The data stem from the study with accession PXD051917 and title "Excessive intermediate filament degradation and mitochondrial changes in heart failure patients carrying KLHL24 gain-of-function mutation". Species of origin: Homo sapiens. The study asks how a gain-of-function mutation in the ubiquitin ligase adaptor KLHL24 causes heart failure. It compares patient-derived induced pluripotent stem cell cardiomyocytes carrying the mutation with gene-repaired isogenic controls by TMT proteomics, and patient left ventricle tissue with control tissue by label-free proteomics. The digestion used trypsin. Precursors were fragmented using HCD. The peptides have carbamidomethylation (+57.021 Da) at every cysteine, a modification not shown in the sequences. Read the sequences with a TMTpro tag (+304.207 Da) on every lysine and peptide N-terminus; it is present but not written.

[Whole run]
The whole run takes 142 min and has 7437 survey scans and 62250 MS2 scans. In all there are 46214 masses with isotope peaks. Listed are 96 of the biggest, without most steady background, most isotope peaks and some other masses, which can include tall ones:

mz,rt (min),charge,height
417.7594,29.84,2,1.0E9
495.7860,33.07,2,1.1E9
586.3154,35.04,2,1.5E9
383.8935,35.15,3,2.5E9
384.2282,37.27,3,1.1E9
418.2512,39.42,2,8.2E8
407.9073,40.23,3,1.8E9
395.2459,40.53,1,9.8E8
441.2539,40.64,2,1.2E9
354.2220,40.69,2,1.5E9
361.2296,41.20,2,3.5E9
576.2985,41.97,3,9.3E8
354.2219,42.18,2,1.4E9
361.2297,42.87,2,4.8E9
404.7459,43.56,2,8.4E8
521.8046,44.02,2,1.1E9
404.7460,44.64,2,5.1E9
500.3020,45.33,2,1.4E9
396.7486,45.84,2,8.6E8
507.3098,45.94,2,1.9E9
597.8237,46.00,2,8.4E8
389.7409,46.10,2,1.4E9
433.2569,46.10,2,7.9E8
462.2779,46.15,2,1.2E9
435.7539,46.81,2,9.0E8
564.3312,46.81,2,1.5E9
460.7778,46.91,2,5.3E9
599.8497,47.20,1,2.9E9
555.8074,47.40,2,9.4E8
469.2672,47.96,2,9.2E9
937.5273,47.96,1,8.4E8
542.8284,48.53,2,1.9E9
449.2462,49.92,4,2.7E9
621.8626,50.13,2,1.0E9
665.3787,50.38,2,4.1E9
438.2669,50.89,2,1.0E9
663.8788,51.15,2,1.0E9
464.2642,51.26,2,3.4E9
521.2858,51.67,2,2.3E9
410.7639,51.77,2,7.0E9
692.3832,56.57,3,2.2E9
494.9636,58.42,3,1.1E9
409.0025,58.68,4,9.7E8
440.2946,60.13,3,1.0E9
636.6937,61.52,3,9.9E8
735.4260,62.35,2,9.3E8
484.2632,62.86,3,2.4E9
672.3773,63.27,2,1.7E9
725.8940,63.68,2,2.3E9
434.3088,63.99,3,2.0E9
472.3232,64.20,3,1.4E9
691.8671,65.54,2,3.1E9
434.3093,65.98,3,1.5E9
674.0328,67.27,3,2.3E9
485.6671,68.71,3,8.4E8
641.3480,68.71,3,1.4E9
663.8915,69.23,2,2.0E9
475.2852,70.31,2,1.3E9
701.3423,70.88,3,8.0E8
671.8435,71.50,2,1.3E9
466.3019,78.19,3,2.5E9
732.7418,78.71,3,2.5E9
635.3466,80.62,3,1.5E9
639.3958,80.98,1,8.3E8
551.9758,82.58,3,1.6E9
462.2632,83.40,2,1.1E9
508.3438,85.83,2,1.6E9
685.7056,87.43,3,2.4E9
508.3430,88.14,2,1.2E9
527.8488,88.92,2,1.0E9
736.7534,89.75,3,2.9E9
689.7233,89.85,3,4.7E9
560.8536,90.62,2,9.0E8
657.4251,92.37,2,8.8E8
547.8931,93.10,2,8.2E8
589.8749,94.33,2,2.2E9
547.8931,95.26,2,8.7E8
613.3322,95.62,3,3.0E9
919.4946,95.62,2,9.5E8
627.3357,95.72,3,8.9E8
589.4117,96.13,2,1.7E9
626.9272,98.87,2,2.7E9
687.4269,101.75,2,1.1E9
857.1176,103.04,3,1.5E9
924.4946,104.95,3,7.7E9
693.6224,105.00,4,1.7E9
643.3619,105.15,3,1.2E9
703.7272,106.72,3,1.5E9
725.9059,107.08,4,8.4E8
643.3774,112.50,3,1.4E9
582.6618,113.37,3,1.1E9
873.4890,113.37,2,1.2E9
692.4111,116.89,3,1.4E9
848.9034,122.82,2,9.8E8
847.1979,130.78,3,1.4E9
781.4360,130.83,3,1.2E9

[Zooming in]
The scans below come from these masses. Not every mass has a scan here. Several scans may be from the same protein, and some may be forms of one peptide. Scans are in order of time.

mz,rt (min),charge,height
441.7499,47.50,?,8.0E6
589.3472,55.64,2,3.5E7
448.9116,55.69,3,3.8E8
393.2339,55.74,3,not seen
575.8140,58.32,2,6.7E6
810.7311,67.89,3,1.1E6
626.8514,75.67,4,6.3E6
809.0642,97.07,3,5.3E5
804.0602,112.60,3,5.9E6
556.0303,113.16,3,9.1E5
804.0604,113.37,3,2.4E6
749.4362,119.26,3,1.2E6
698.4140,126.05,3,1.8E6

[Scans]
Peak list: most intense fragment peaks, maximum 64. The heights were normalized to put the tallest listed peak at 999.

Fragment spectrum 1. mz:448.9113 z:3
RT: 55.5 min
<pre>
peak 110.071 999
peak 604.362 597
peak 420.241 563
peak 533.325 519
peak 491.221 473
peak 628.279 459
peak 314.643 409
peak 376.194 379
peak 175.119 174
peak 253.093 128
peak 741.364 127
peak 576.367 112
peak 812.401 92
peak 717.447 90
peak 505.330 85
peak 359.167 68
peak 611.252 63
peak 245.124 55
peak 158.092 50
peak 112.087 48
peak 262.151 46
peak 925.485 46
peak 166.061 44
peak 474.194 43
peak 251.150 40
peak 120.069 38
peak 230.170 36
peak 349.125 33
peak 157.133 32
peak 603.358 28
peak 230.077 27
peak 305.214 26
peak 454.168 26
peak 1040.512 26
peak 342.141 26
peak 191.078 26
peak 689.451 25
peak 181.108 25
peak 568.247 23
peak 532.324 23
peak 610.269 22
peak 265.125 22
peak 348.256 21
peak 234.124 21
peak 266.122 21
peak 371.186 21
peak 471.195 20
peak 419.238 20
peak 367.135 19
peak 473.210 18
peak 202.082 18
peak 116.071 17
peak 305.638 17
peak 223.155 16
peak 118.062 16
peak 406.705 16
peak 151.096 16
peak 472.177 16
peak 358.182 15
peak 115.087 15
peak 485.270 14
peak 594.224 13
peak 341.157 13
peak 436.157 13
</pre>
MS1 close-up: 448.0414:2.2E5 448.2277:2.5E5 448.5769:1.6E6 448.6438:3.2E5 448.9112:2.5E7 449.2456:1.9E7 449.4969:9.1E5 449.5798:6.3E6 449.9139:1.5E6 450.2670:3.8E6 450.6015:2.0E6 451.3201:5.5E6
Best candidate: DLAIHDNSR
Confidence: 99%
Ions assigned: [(110.07, "H immonium"), (112.09, "R-NH3 immonium"), (158.09, "y1-NH3"), (175.12, "y1"), (202.08, "internal NS"), (223.16, "internal IH-CO"), (230.08, "internal DN"), (245.12, "y2-NH3"), (251.15, "internal IH"), (253.09, "internal HD"), (262.15, "y2"), (305.21, "whole tag"), (305.64, "y5-H2O^2+"), (314.64, "y5^2+"), (358.18, "y3-H2O"), (359.17, "y3-NH3"), (367.14, "internal HDN"), (371.19, "y6^2+"), (376.19, "y3"), (406.71, "y7^2+"), (420.24, "b1"), (454.17, "internal HDNS"), (473.21, "y4-H2O"), (474.19, "y4-NH3"), (485.27, "b6^2+"), (491.22, "y4"), (505.33, "a2"), (533.33, "b2"), (576.37, "a3"), (604.36, "b3"), (610.27, "y5-H2O"), (611.25, "y5-NH3"), (628.28, "y5"), (689.45, "a4"), (717.45, "b4"), (741.36, "y6"), (812.40, "y7"), (925.49, "y8")]

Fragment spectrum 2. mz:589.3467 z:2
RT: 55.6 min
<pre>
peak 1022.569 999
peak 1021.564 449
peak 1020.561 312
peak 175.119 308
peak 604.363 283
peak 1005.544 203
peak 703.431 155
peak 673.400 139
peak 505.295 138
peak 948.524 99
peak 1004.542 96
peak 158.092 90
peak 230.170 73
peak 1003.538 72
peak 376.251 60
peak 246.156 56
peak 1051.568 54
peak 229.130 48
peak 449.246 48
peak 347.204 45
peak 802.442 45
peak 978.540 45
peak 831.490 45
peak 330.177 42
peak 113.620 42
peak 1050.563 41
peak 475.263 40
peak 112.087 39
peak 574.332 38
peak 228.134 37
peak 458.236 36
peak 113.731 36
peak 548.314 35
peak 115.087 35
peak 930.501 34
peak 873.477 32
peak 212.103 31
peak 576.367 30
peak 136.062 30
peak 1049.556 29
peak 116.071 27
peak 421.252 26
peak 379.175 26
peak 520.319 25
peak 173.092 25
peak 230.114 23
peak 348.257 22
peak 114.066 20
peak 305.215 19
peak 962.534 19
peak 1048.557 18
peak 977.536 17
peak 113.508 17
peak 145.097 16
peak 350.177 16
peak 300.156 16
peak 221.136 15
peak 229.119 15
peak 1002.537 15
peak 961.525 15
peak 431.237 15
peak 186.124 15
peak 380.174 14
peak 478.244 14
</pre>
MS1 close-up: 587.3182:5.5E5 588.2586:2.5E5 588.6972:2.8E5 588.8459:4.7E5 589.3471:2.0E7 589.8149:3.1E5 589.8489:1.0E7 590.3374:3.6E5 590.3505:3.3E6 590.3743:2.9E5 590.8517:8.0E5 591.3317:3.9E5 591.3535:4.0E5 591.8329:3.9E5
Best candidate: AEVVQTAR
Confidence: 99%
Ions assigned: [(112.09, "R-NH3 immonium"), (158.09, "y1-NH3"), (175.12, "y1"), (229.13, "y2-NH3"), (246.16, "y2"), (305.22, "whole tag"), (330.18, "y3-NH3"), (347.20, "y3"), (348.26, "a1"), (376.25, "b1"), (458.24, "y4-NH3"), (475.26, "y4"), (505.30, "b2"), (574.33, "y5"), (576.37, "a3"), (604.36, "b3"), (673.40, "y6"), (703.43, "b4"), (802.44, "y7"), (831.49, "b5")]

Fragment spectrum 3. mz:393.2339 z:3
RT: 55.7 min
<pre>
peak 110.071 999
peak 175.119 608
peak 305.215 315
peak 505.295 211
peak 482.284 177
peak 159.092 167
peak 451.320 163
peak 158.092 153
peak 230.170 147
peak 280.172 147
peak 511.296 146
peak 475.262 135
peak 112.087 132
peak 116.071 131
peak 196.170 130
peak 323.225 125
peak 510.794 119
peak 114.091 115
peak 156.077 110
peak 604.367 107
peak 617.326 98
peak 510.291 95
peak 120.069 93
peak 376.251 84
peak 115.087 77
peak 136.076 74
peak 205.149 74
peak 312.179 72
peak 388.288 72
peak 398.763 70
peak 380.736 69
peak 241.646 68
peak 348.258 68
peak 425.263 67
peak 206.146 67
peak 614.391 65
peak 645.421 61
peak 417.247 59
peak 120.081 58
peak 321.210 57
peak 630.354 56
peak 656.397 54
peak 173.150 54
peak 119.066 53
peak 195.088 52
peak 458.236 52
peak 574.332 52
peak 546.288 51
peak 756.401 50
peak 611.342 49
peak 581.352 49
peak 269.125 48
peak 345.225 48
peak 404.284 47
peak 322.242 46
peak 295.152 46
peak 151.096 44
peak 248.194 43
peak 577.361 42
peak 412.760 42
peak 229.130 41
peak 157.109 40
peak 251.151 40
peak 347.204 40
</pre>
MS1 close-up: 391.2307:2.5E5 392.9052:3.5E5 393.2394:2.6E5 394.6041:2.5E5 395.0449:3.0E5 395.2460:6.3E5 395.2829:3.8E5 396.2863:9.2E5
Same neutral mass as scan 2, in a different charge state and at about the same time. The peaks in common include that scan's b1, b2, b3, y1, y3, y4 and y5.
Best candidate: AEVVQTAR
Confidence: 99%
Ions assigned: [(112.09, "R-NH3 immonium"), (157.11, "y1-H2O"), (158.09, "y1-NH3"), (175.12, "y1"), (229.13, "y2-NH3"), (305.22, "whole tag"), (347.20, "y3"), (348.26, "a1"), (376.25, "b1"), (458.24, "y4-NH3"), (475.26, "y4"), (505.30, "b2"), (574.33, "y5"), (604.37, "b3")]

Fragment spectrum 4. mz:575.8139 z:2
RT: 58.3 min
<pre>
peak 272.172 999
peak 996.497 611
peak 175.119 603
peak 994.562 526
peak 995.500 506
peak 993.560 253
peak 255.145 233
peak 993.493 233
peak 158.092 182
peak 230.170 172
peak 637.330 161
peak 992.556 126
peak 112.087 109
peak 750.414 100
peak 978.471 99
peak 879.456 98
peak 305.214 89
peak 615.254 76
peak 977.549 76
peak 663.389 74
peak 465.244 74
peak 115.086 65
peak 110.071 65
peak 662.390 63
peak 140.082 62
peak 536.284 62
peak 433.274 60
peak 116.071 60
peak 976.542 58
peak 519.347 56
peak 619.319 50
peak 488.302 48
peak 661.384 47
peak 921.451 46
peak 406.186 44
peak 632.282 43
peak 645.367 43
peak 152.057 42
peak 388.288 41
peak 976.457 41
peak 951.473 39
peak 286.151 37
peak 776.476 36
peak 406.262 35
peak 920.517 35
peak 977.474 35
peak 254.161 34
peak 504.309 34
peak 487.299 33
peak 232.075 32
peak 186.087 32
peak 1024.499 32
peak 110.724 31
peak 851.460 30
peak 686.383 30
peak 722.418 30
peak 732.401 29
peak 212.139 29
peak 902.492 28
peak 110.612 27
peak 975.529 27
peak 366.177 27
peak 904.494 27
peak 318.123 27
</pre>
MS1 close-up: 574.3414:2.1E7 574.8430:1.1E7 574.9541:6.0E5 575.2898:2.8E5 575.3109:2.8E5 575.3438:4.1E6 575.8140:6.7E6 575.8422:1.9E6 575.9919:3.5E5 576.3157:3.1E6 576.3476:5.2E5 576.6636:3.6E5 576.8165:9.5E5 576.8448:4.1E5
Best candidate: CATLEPR
Confidence: 99%
Ions assigned: [(112.09, "R-NH3 immonium"), (158.09, "y1-NH3"), (175.12, "y1"), (254.16, "y2-H2O"), (255.15, "y2-NH3"), (272.17, "y2"), (305.21, "whole tag"), (465.24, "b1"), (536.28, "b2"), (619.32, "b3-H2O"), (637.33, "b3"), (686.38, "y6"), (722.42, "a4"), (732.40, "b4-H2O"), (750.41, "b4"), (851.46, "a5"), (879.46, "b5")]

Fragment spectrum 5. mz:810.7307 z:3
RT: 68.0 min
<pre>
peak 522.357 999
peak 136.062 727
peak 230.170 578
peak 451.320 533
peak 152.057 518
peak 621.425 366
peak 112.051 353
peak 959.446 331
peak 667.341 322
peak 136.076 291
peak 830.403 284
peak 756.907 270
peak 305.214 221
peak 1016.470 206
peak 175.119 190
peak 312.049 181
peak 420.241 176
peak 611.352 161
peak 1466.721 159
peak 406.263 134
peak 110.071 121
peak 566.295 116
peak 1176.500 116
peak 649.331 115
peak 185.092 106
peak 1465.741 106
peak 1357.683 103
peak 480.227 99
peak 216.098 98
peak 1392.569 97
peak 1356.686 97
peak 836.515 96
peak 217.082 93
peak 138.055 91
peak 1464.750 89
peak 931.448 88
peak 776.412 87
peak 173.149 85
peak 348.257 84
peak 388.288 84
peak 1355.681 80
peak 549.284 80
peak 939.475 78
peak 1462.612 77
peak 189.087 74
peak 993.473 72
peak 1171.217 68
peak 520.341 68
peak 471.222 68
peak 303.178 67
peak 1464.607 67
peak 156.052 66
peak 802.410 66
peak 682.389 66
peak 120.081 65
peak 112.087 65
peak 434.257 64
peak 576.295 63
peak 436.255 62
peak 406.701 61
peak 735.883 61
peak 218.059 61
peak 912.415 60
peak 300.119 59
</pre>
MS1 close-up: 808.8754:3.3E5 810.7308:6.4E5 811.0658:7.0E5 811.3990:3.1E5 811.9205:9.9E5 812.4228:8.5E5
Best candidate: TCTYEGCSETTSQVAK
Confidence: 99%
Ions assigned: [(136.08, "Y immonium"), (305.21, "whole tag"), (406.26, "b1"), (451.32, "y1"), (522.36, "y2"), (566.30, "b2"), (621.43, "y3"), (649.33, "b3-H2O"), (667.34, "b3"), (802.41, "a4"), (830.40, "b4"), (836.52, "y5"), (931.45, "a5"), (959.45, "b5"), (1016.47, "b6"), (1176.50, "b7"), (1392.57, "b9")]

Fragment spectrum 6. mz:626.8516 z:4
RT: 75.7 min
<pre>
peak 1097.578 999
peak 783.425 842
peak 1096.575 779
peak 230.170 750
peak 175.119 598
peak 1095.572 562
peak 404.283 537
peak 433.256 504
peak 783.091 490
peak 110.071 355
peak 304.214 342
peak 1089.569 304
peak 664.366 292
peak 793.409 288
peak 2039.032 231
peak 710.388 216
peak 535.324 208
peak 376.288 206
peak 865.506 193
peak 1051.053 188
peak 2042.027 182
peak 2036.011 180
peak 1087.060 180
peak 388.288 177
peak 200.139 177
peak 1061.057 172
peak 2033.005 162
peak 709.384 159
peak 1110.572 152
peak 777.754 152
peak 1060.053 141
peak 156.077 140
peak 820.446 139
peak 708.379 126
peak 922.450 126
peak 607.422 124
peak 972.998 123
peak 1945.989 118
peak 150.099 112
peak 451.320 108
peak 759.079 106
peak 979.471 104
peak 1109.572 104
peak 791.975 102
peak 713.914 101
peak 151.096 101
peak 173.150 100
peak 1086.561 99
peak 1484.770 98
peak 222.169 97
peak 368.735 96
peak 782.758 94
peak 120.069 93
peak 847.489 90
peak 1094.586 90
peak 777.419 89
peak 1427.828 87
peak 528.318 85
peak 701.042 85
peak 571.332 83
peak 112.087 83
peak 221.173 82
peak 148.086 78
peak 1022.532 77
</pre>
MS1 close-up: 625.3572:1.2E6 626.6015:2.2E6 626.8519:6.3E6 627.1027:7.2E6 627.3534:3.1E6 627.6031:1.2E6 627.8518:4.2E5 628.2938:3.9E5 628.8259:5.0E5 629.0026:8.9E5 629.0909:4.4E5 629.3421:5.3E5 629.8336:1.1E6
Best candidate: VMEEEGLKDEEKR
Confidence: 99%
Ions assigned: [(112.09, "R-NH3 immonium"), (175.12, "y1"), (304.21, "y2^2+"), (368.74, "y3^2+"), (376.29, "a1"), (404.28, "b1"), (433.26, "y4^2+"), (528.32, "y8^3+"), (535.32, "b2"), (571.33, "y9^3+"), (607.42, "y2"), (664.37, "b3"), (701.04, "y12^3+"), (791.98, "y8^2+"), (793.41, "b4"), (820.45, "b9^2+"), (847.49, "y4-H2O"), (865.51, "y4"), (922.45, "b5"), (979.47, "b6"), (1051.05, "y12^2+")]

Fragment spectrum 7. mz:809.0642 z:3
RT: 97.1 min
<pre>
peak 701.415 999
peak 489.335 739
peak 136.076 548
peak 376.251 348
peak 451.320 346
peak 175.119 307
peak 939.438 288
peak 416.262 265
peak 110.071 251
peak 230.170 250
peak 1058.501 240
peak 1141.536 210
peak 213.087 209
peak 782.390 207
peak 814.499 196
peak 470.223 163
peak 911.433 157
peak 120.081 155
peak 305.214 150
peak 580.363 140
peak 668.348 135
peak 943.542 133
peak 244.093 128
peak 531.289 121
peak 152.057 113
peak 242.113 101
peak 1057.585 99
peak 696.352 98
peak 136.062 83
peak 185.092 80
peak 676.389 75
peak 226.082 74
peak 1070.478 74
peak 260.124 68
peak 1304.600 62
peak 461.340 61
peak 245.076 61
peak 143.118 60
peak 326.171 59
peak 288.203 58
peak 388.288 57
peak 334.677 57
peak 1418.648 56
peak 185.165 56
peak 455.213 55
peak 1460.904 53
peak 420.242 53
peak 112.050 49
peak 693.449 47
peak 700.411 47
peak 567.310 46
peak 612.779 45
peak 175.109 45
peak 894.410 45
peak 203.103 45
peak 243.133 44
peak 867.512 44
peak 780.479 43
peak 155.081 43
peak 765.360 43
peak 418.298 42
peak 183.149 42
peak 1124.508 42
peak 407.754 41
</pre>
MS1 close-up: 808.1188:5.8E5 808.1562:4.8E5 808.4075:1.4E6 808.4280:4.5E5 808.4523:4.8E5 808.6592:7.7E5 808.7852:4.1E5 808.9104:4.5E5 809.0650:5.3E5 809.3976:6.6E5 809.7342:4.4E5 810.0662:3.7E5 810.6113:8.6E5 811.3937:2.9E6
Best candidate: ALPDIENYM[Oxidation]FENHDQLR
Confidence: 99%
Ions assigned: [(110.07, "H immonium"), (120.08, "F immonium"), (136.08, "Y immonium"), (175.12, "y1"), (185.09, "internal PD-CO"), (213.09, "internal PD"), (226.08, "internal EN-H2O"), (243.13, "internal IE"), (244.09, "internal EN"), (288.20, "y2"), (305.21, "whole tag"), (326.17, "internal LPD"), (334.68, "y5^2+"), (376.25, "b1"), (416.26, "y3"), (455.21, "internal PDIE"), (461.34, "a2"), (489.34, "b2"), (531.29, "y4"), (668.35, "y5"), (701.42, "b4"), (765.36, "y6-NH3"), (782.39, "y6"), (814.50, "b5"), (894.41, "y7-NH3"), (911.43, "y7"), (939.44, "b13-NH3^2+"), (943.54, "b6"), (1057.59, "b7"), (1058.50, "y8"), (1141.54, "y9-CH4SO"), (1304.60, "y10-CH4SO"), (1418.65, "y11-CH4SO")]

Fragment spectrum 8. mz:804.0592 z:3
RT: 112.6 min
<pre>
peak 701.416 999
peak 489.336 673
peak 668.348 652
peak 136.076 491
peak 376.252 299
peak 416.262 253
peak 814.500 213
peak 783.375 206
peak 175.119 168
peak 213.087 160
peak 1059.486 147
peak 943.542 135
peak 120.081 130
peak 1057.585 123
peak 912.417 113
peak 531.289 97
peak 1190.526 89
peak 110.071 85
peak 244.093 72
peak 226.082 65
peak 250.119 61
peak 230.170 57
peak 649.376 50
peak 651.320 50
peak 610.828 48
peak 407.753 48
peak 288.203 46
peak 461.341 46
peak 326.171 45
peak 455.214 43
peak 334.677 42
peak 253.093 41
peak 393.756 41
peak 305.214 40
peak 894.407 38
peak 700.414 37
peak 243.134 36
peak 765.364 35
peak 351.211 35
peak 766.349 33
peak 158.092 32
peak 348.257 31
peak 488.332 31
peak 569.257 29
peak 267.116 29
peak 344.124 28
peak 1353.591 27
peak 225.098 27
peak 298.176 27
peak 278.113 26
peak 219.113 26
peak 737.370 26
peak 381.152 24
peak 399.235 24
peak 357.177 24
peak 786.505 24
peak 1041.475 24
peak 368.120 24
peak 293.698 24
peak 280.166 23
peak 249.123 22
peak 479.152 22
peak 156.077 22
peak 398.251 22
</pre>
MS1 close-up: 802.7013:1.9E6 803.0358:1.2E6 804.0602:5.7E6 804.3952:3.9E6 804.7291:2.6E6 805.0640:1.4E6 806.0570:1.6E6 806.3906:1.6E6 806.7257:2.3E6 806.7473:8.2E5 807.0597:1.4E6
Against scan 7, this peptide measures about 15.02 Da lighter. The peaks in common include scan 7's b6, b7, y1, y2, y3, y4, y5 and y5^2+.
Best candidate: ALPDIENYMFEN[Deamidated]HDQLR
Confidence: 99%
Ions assigned: [(110.07, "H immonium"), (120.08, "F immonium"), (136.08, "Y immonium"), (158.09, "y1-NH3"), (175.12, "y1"), (213.09, "internal PD"), (225.10, "internal N[Deamidated]H-CO"), (226.08, "internal EN-H2O"), (243.13, "internal IE"), (244.09, "internal EN"), (250.12, "internal NY-CO"), (253.09, "internal N[Deamidated]H"), (278.11, "internal NY"), (288.20, "y2"), (305.21, "whole tag"), (326.17, "internal LPD"), (334.68, "y5^2+"), (348.26, "a1"), (357.18, "internal IEN"), (368.12, "internal N[Deamidated]HD"), (376.25, "b1"), (381.15, "internal HDQ"), (398.25, "y3-H2O"), (399.24, "y3-NH3"), (416.26, "y3"), (455.21, "internal PDIE"), (461.34, "a2"), (489.34, "b2"), (531.29, "y4"), (569.26, "internal PDIEN"), (651.32, "y5-NH3"), (668.35, "y5"), (701.42, "b4"), (765.36, "y6-H2O"), (766.35, "y6-NH3"), (783.38, "y6"), (786.51, "a5"), (814.50, "b5"), (894.41, "y7-H2O"), (912.42, "y7"), (943.54, "b6"), (1041.48, "y8-H2O"), (1057.59, "b7"), (1059.49, "y8"), (1190.53, "y9"), (1353.59, "y10")]

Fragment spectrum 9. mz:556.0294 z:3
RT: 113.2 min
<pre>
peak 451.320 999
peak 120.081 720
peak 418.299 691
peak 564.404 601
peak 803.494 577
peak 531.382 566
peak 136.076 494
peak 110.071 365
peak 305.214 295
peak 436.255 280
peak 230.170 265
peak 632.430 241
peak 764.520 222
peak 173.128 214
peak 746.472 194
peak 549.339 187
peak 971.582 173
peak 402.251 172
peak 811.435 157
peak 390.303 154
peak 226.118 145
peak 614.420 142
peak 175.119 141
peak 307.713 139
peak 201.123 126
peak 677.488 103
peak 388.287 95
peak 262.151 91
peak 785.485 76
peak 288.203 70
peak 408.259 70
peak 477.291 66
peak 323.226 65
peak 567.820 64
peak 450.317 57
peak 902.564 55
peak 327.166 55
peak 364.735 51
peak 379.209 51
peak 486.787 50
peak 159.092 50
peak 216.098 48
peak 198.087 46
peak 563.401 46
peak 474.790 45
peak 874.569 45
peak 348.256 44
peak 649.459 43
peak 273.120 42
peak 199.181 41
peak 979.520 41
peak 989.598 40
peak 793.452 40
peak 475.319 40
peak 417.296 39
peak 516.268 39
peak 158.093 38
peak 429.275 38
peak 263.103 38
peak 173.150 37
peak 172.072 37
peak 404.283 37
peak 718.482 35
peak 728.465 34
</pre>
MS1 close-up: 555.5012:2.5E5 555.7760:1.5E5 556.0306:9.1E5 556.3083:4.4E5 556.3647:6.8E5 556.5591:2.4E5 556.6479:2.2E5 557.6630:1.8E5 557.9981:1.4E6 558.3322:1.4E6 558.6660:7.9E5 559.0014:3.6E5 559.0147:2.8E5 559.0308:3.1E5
Best candidate: IITNGVSLLK
Confidence: 99%
Ions assigned: [(172.07, "internal NG"), (173.13, "internal SL-CO"), (198.09, "internal TN-H2O"), (201.12, "internal SL"), (216.10, "internal TN"), (273.12, "internal TNG"), (305.21, "whole tag"), (390.30, "a1"), (418.30, "b1"), (451.32, "y1"), (531.38, "b2"), (564.40, "y2"), (614.42, "b3-H2O"), (632.43, "b3"), (677.49, "y3"), (718.48, "a4"), (728.47, "b4-H2O"), (746.47, "b4"), (764.52, "y4"), (785.49, "b5-H2O"), (803.49, "b5"), (874.57, "a6"), (902.56, "b6"), (971.58, "b7-H2O"), (989.60, "b7")]

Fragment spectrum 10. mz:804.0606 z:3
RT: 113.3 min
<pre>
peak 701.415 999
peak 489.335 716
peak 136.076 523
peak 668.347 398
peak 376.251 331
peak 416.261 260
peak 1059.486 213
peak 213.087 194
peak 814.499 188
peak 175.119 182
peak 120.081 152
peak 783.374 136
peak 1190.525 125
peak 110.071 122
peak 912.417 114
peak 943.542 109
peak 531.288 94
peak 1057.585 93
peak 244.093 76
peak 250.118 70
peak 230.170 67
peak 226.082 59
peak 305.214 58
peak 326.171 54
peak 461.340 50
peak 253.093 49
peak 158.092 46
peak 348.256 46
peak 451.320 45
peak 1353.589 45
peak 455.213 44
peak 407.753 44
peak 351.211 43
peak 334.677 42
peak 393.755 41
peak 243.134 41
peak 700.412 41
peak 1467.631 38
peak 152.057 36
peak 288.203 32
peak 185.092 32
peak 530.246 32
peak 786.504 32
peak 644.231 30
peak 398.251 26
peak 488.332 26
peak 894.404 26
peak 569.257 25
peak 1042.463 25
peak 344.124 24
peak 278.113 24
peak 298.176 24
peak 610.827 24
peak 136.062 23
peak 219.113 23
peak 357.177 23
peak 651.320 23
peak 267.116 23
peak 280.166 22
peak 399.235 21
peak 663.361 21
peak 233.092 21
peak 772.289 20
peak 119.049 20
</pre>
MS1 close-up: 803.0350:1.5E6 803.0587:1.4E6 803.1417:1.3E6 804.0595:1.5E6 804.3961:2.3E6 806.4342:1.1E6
Same precursor as scan 8. Recurring here: that scan's y4, y5, y5^2+, y6, y7, y8, y9 and y10.
Best candidate: ALPDIENYMFEN[Deamidated]HDQLR
Confidence: 99%
Ions assigned: [(110.07, "H immonium"), (120.08, "F immonium"), (136.08, "Y immonium"), (158.09, "y1-NH3"), (175.12, "y1"), (185.09, "internal PD-CO"), (213.09, "internal PD"), (226.08, "internal EN-H2O"), (243.13, "internal IE"), (244.09, "internal EN"), (250.12, "internal NY-CO"), (253.09, "internal N[Deamidated]H"), (278.11, "internal NY"), (288.20, "y2"), (305.21, "whole tag"), (326.17, "internal LPD"), (334.68, "y5^2+"), (348.26, "a1"), (357.18, "internal IEN"), (376.25, "b1"), (398.25, "y3-H2O"), (399.24, "y3-NH3"), (416.26, "y3"), (455.21, "internal PDIE"), (461.34, "a2"), (489.34, "b2"), (530.25, "y8^2+"), (531.29, "y4"), (569.26, "internal PDIEN"), (651.32, "y5-NH3"), (668.35, "y5"), (701.42, "b4"), (783.37, "y6"), (786.50, "a5"), (814.50, "b5"), (894.40, "y7-H2O"), (912.42, "y7"), (943.54, "b6"), (1042.46, "y8-NH3"), (1057.59, "b7"), (1059.49, "y8"), (1190.53, "y9"), (1353.59, "y10"), (1467.63, "y11")]

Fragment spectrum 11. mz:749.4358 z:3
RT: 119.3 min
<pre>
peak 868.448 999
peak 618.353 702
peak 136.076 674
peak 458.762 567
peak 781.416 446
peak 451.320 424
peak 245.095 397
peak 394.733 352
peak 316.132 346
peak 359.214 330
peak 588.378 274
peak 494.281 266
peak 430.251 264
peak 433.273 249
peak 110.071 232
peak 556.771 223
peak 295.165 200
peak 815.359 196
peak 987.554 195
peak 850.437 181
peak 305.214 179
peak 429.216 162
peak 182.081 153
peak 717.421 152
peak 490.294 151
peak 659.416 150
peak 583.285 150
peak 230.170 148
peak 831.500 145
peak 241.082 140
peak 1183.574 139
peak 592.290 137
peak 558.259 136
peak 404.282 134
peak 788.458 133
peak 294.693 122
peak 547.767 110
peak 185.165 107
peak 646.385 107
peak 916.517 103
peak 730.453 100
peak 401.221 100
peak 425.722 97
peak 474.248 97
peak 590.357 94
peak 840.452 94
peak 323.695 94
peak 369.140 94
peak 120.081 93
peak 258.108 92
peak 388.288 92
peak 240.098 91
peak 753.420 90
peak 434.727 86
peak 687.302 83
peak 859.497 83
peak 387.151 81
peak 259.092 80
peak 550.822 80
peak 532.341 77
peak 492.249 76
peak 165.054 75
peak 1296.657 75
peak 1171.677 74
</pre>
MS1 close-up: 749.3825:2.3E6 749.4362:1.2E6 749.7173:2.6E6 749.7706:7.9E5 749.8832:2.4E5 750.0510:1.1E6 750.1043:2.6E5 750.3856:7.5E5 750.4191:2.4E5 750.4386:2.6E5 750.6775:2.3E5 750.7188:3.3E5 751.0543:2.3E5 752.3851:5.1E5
Best candidate: VQNAAAGALAMLTAAHK
Confidence: 99%
Ions assigned: [(110.07, "H immonium"), (294.69, "y2^2+"), (305.21, "whole tag"), (404.28, "b1"), (451.32, "y1"), (532.34, "b2"), (588.38, "y2"), (646.39, "b3"), (659.42, "y3"), (717.42, "b4"), (730.45, "y4"), (788.46, "b5"), (831.50, "y5"), (859.50, "b6"), (916.52, "b7"), (987.55, "b8"), (1171.68, "b10")]

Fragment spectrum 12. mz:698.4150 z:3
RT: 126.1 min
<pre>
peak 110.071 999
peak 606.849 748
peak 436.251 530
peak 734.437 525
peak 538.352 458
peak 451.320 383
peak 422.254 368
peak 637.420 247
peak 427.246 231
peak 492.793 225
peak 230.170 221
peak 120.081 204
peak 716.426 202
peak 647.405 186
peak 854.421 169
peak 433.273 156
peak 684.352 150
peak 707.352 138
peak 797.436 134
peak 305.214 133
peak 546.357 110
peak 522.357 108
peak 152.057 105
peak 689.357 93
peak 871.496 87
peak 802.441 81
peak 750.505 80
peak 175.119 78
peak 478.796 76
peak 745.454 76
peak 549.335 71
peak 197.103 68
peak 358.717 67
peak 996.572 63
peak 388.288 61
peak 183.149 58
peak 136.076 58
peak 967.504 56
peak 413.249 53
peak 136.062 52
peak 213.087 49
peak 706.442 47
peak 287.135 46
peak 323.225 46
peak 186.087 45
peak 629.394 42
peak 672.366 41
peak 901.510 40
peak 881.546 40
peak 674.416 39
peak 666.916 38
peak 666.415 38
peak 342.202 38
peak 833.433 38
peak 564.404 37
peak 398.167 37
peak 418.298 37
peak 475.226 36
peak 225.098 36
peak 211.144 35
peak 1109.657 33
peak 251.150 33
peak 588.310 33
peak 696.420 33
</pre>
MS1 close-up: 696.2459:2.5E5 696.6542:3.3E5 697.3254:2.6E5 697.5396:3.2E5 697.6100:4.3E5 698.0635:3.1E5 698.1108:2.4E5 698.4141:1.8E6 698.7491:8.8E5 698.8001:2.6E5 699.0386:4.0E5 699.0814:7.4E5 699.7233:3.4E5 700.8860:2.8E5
Best candidate: QITSHLLDMLVSK
Confidence: 99%
Ions assigned: [(110.07, "H immonium"), (197.10, "internal SH-CO"), (225.10, "internal SH"), (251.15, "internal HL"), (305.21, "whole tag"), (342.20, "internal LLD"), (427.25, "b5-H2O^2+"), (433.27, "b1"), (436.25, "b5^2+"), (451.32, "y1"), (492.79, "b6^2+"), (538.35, "y2"), (546.36, "b2"), (549.34, "b7^2+"), (606.85, "b8^2+"), (629.39, "b3-H2O"), (637.42, "y3"), (647.41, "b3"), (672.37, "b9^2+"), (706.44, "a4"), (716.43, "b4-H2O"), (734.44, "b4"), (750.51, "y4"), (871.50, "b5"), (881.55, "y5"), (996.57, "y6"), (1109.66, "y7")]

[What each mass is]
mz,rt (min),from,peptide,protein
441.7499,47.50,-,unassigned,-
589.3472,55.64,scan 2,AEVVQTAR,UNC45B
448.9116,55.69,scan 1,DLAIHDNSR,UNC45B
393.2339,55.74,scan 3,AEVVQTAR,UNC45B
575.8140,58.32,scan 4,CATLEPR,UNC45B
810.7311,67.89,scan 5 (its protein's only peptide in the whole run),TCTYEGCSETTSQVAK,RFXAP (rests on one peptide)
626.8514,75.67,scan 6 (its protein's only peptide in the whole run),VMEEEGLKDEEKR,STK38 (rests on one peptide)
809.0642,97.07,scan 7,ALPDIENYM[Oxidation]FENHDQLR,UNC45B
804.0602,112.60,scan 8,ALPDIENYMFEN[Deamidated]HDQLR,UNC45B
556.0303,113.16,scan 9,IITNGVSLLK,UNC45B
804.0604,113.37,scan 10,ALPDIENYMFEN[Deamidated]HDQLR,UNC45B
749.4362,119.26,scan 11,VQNAAAGALAMLTAAHK,UNC45B
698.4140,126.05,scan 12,QITSHLLDMLVSK,UNC45B

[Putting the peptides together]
- Scans 1, 2, 3, 4, 7, 8, 9, 10, 11 and 12: 7 peptides of Protein unc-45 homolog B (UNC45B, Q8IWX7). These scans cover residues 103-109, 277-289, 311-319, 458-467, 762-778, 820-836 and 908-915 of its 931 residues.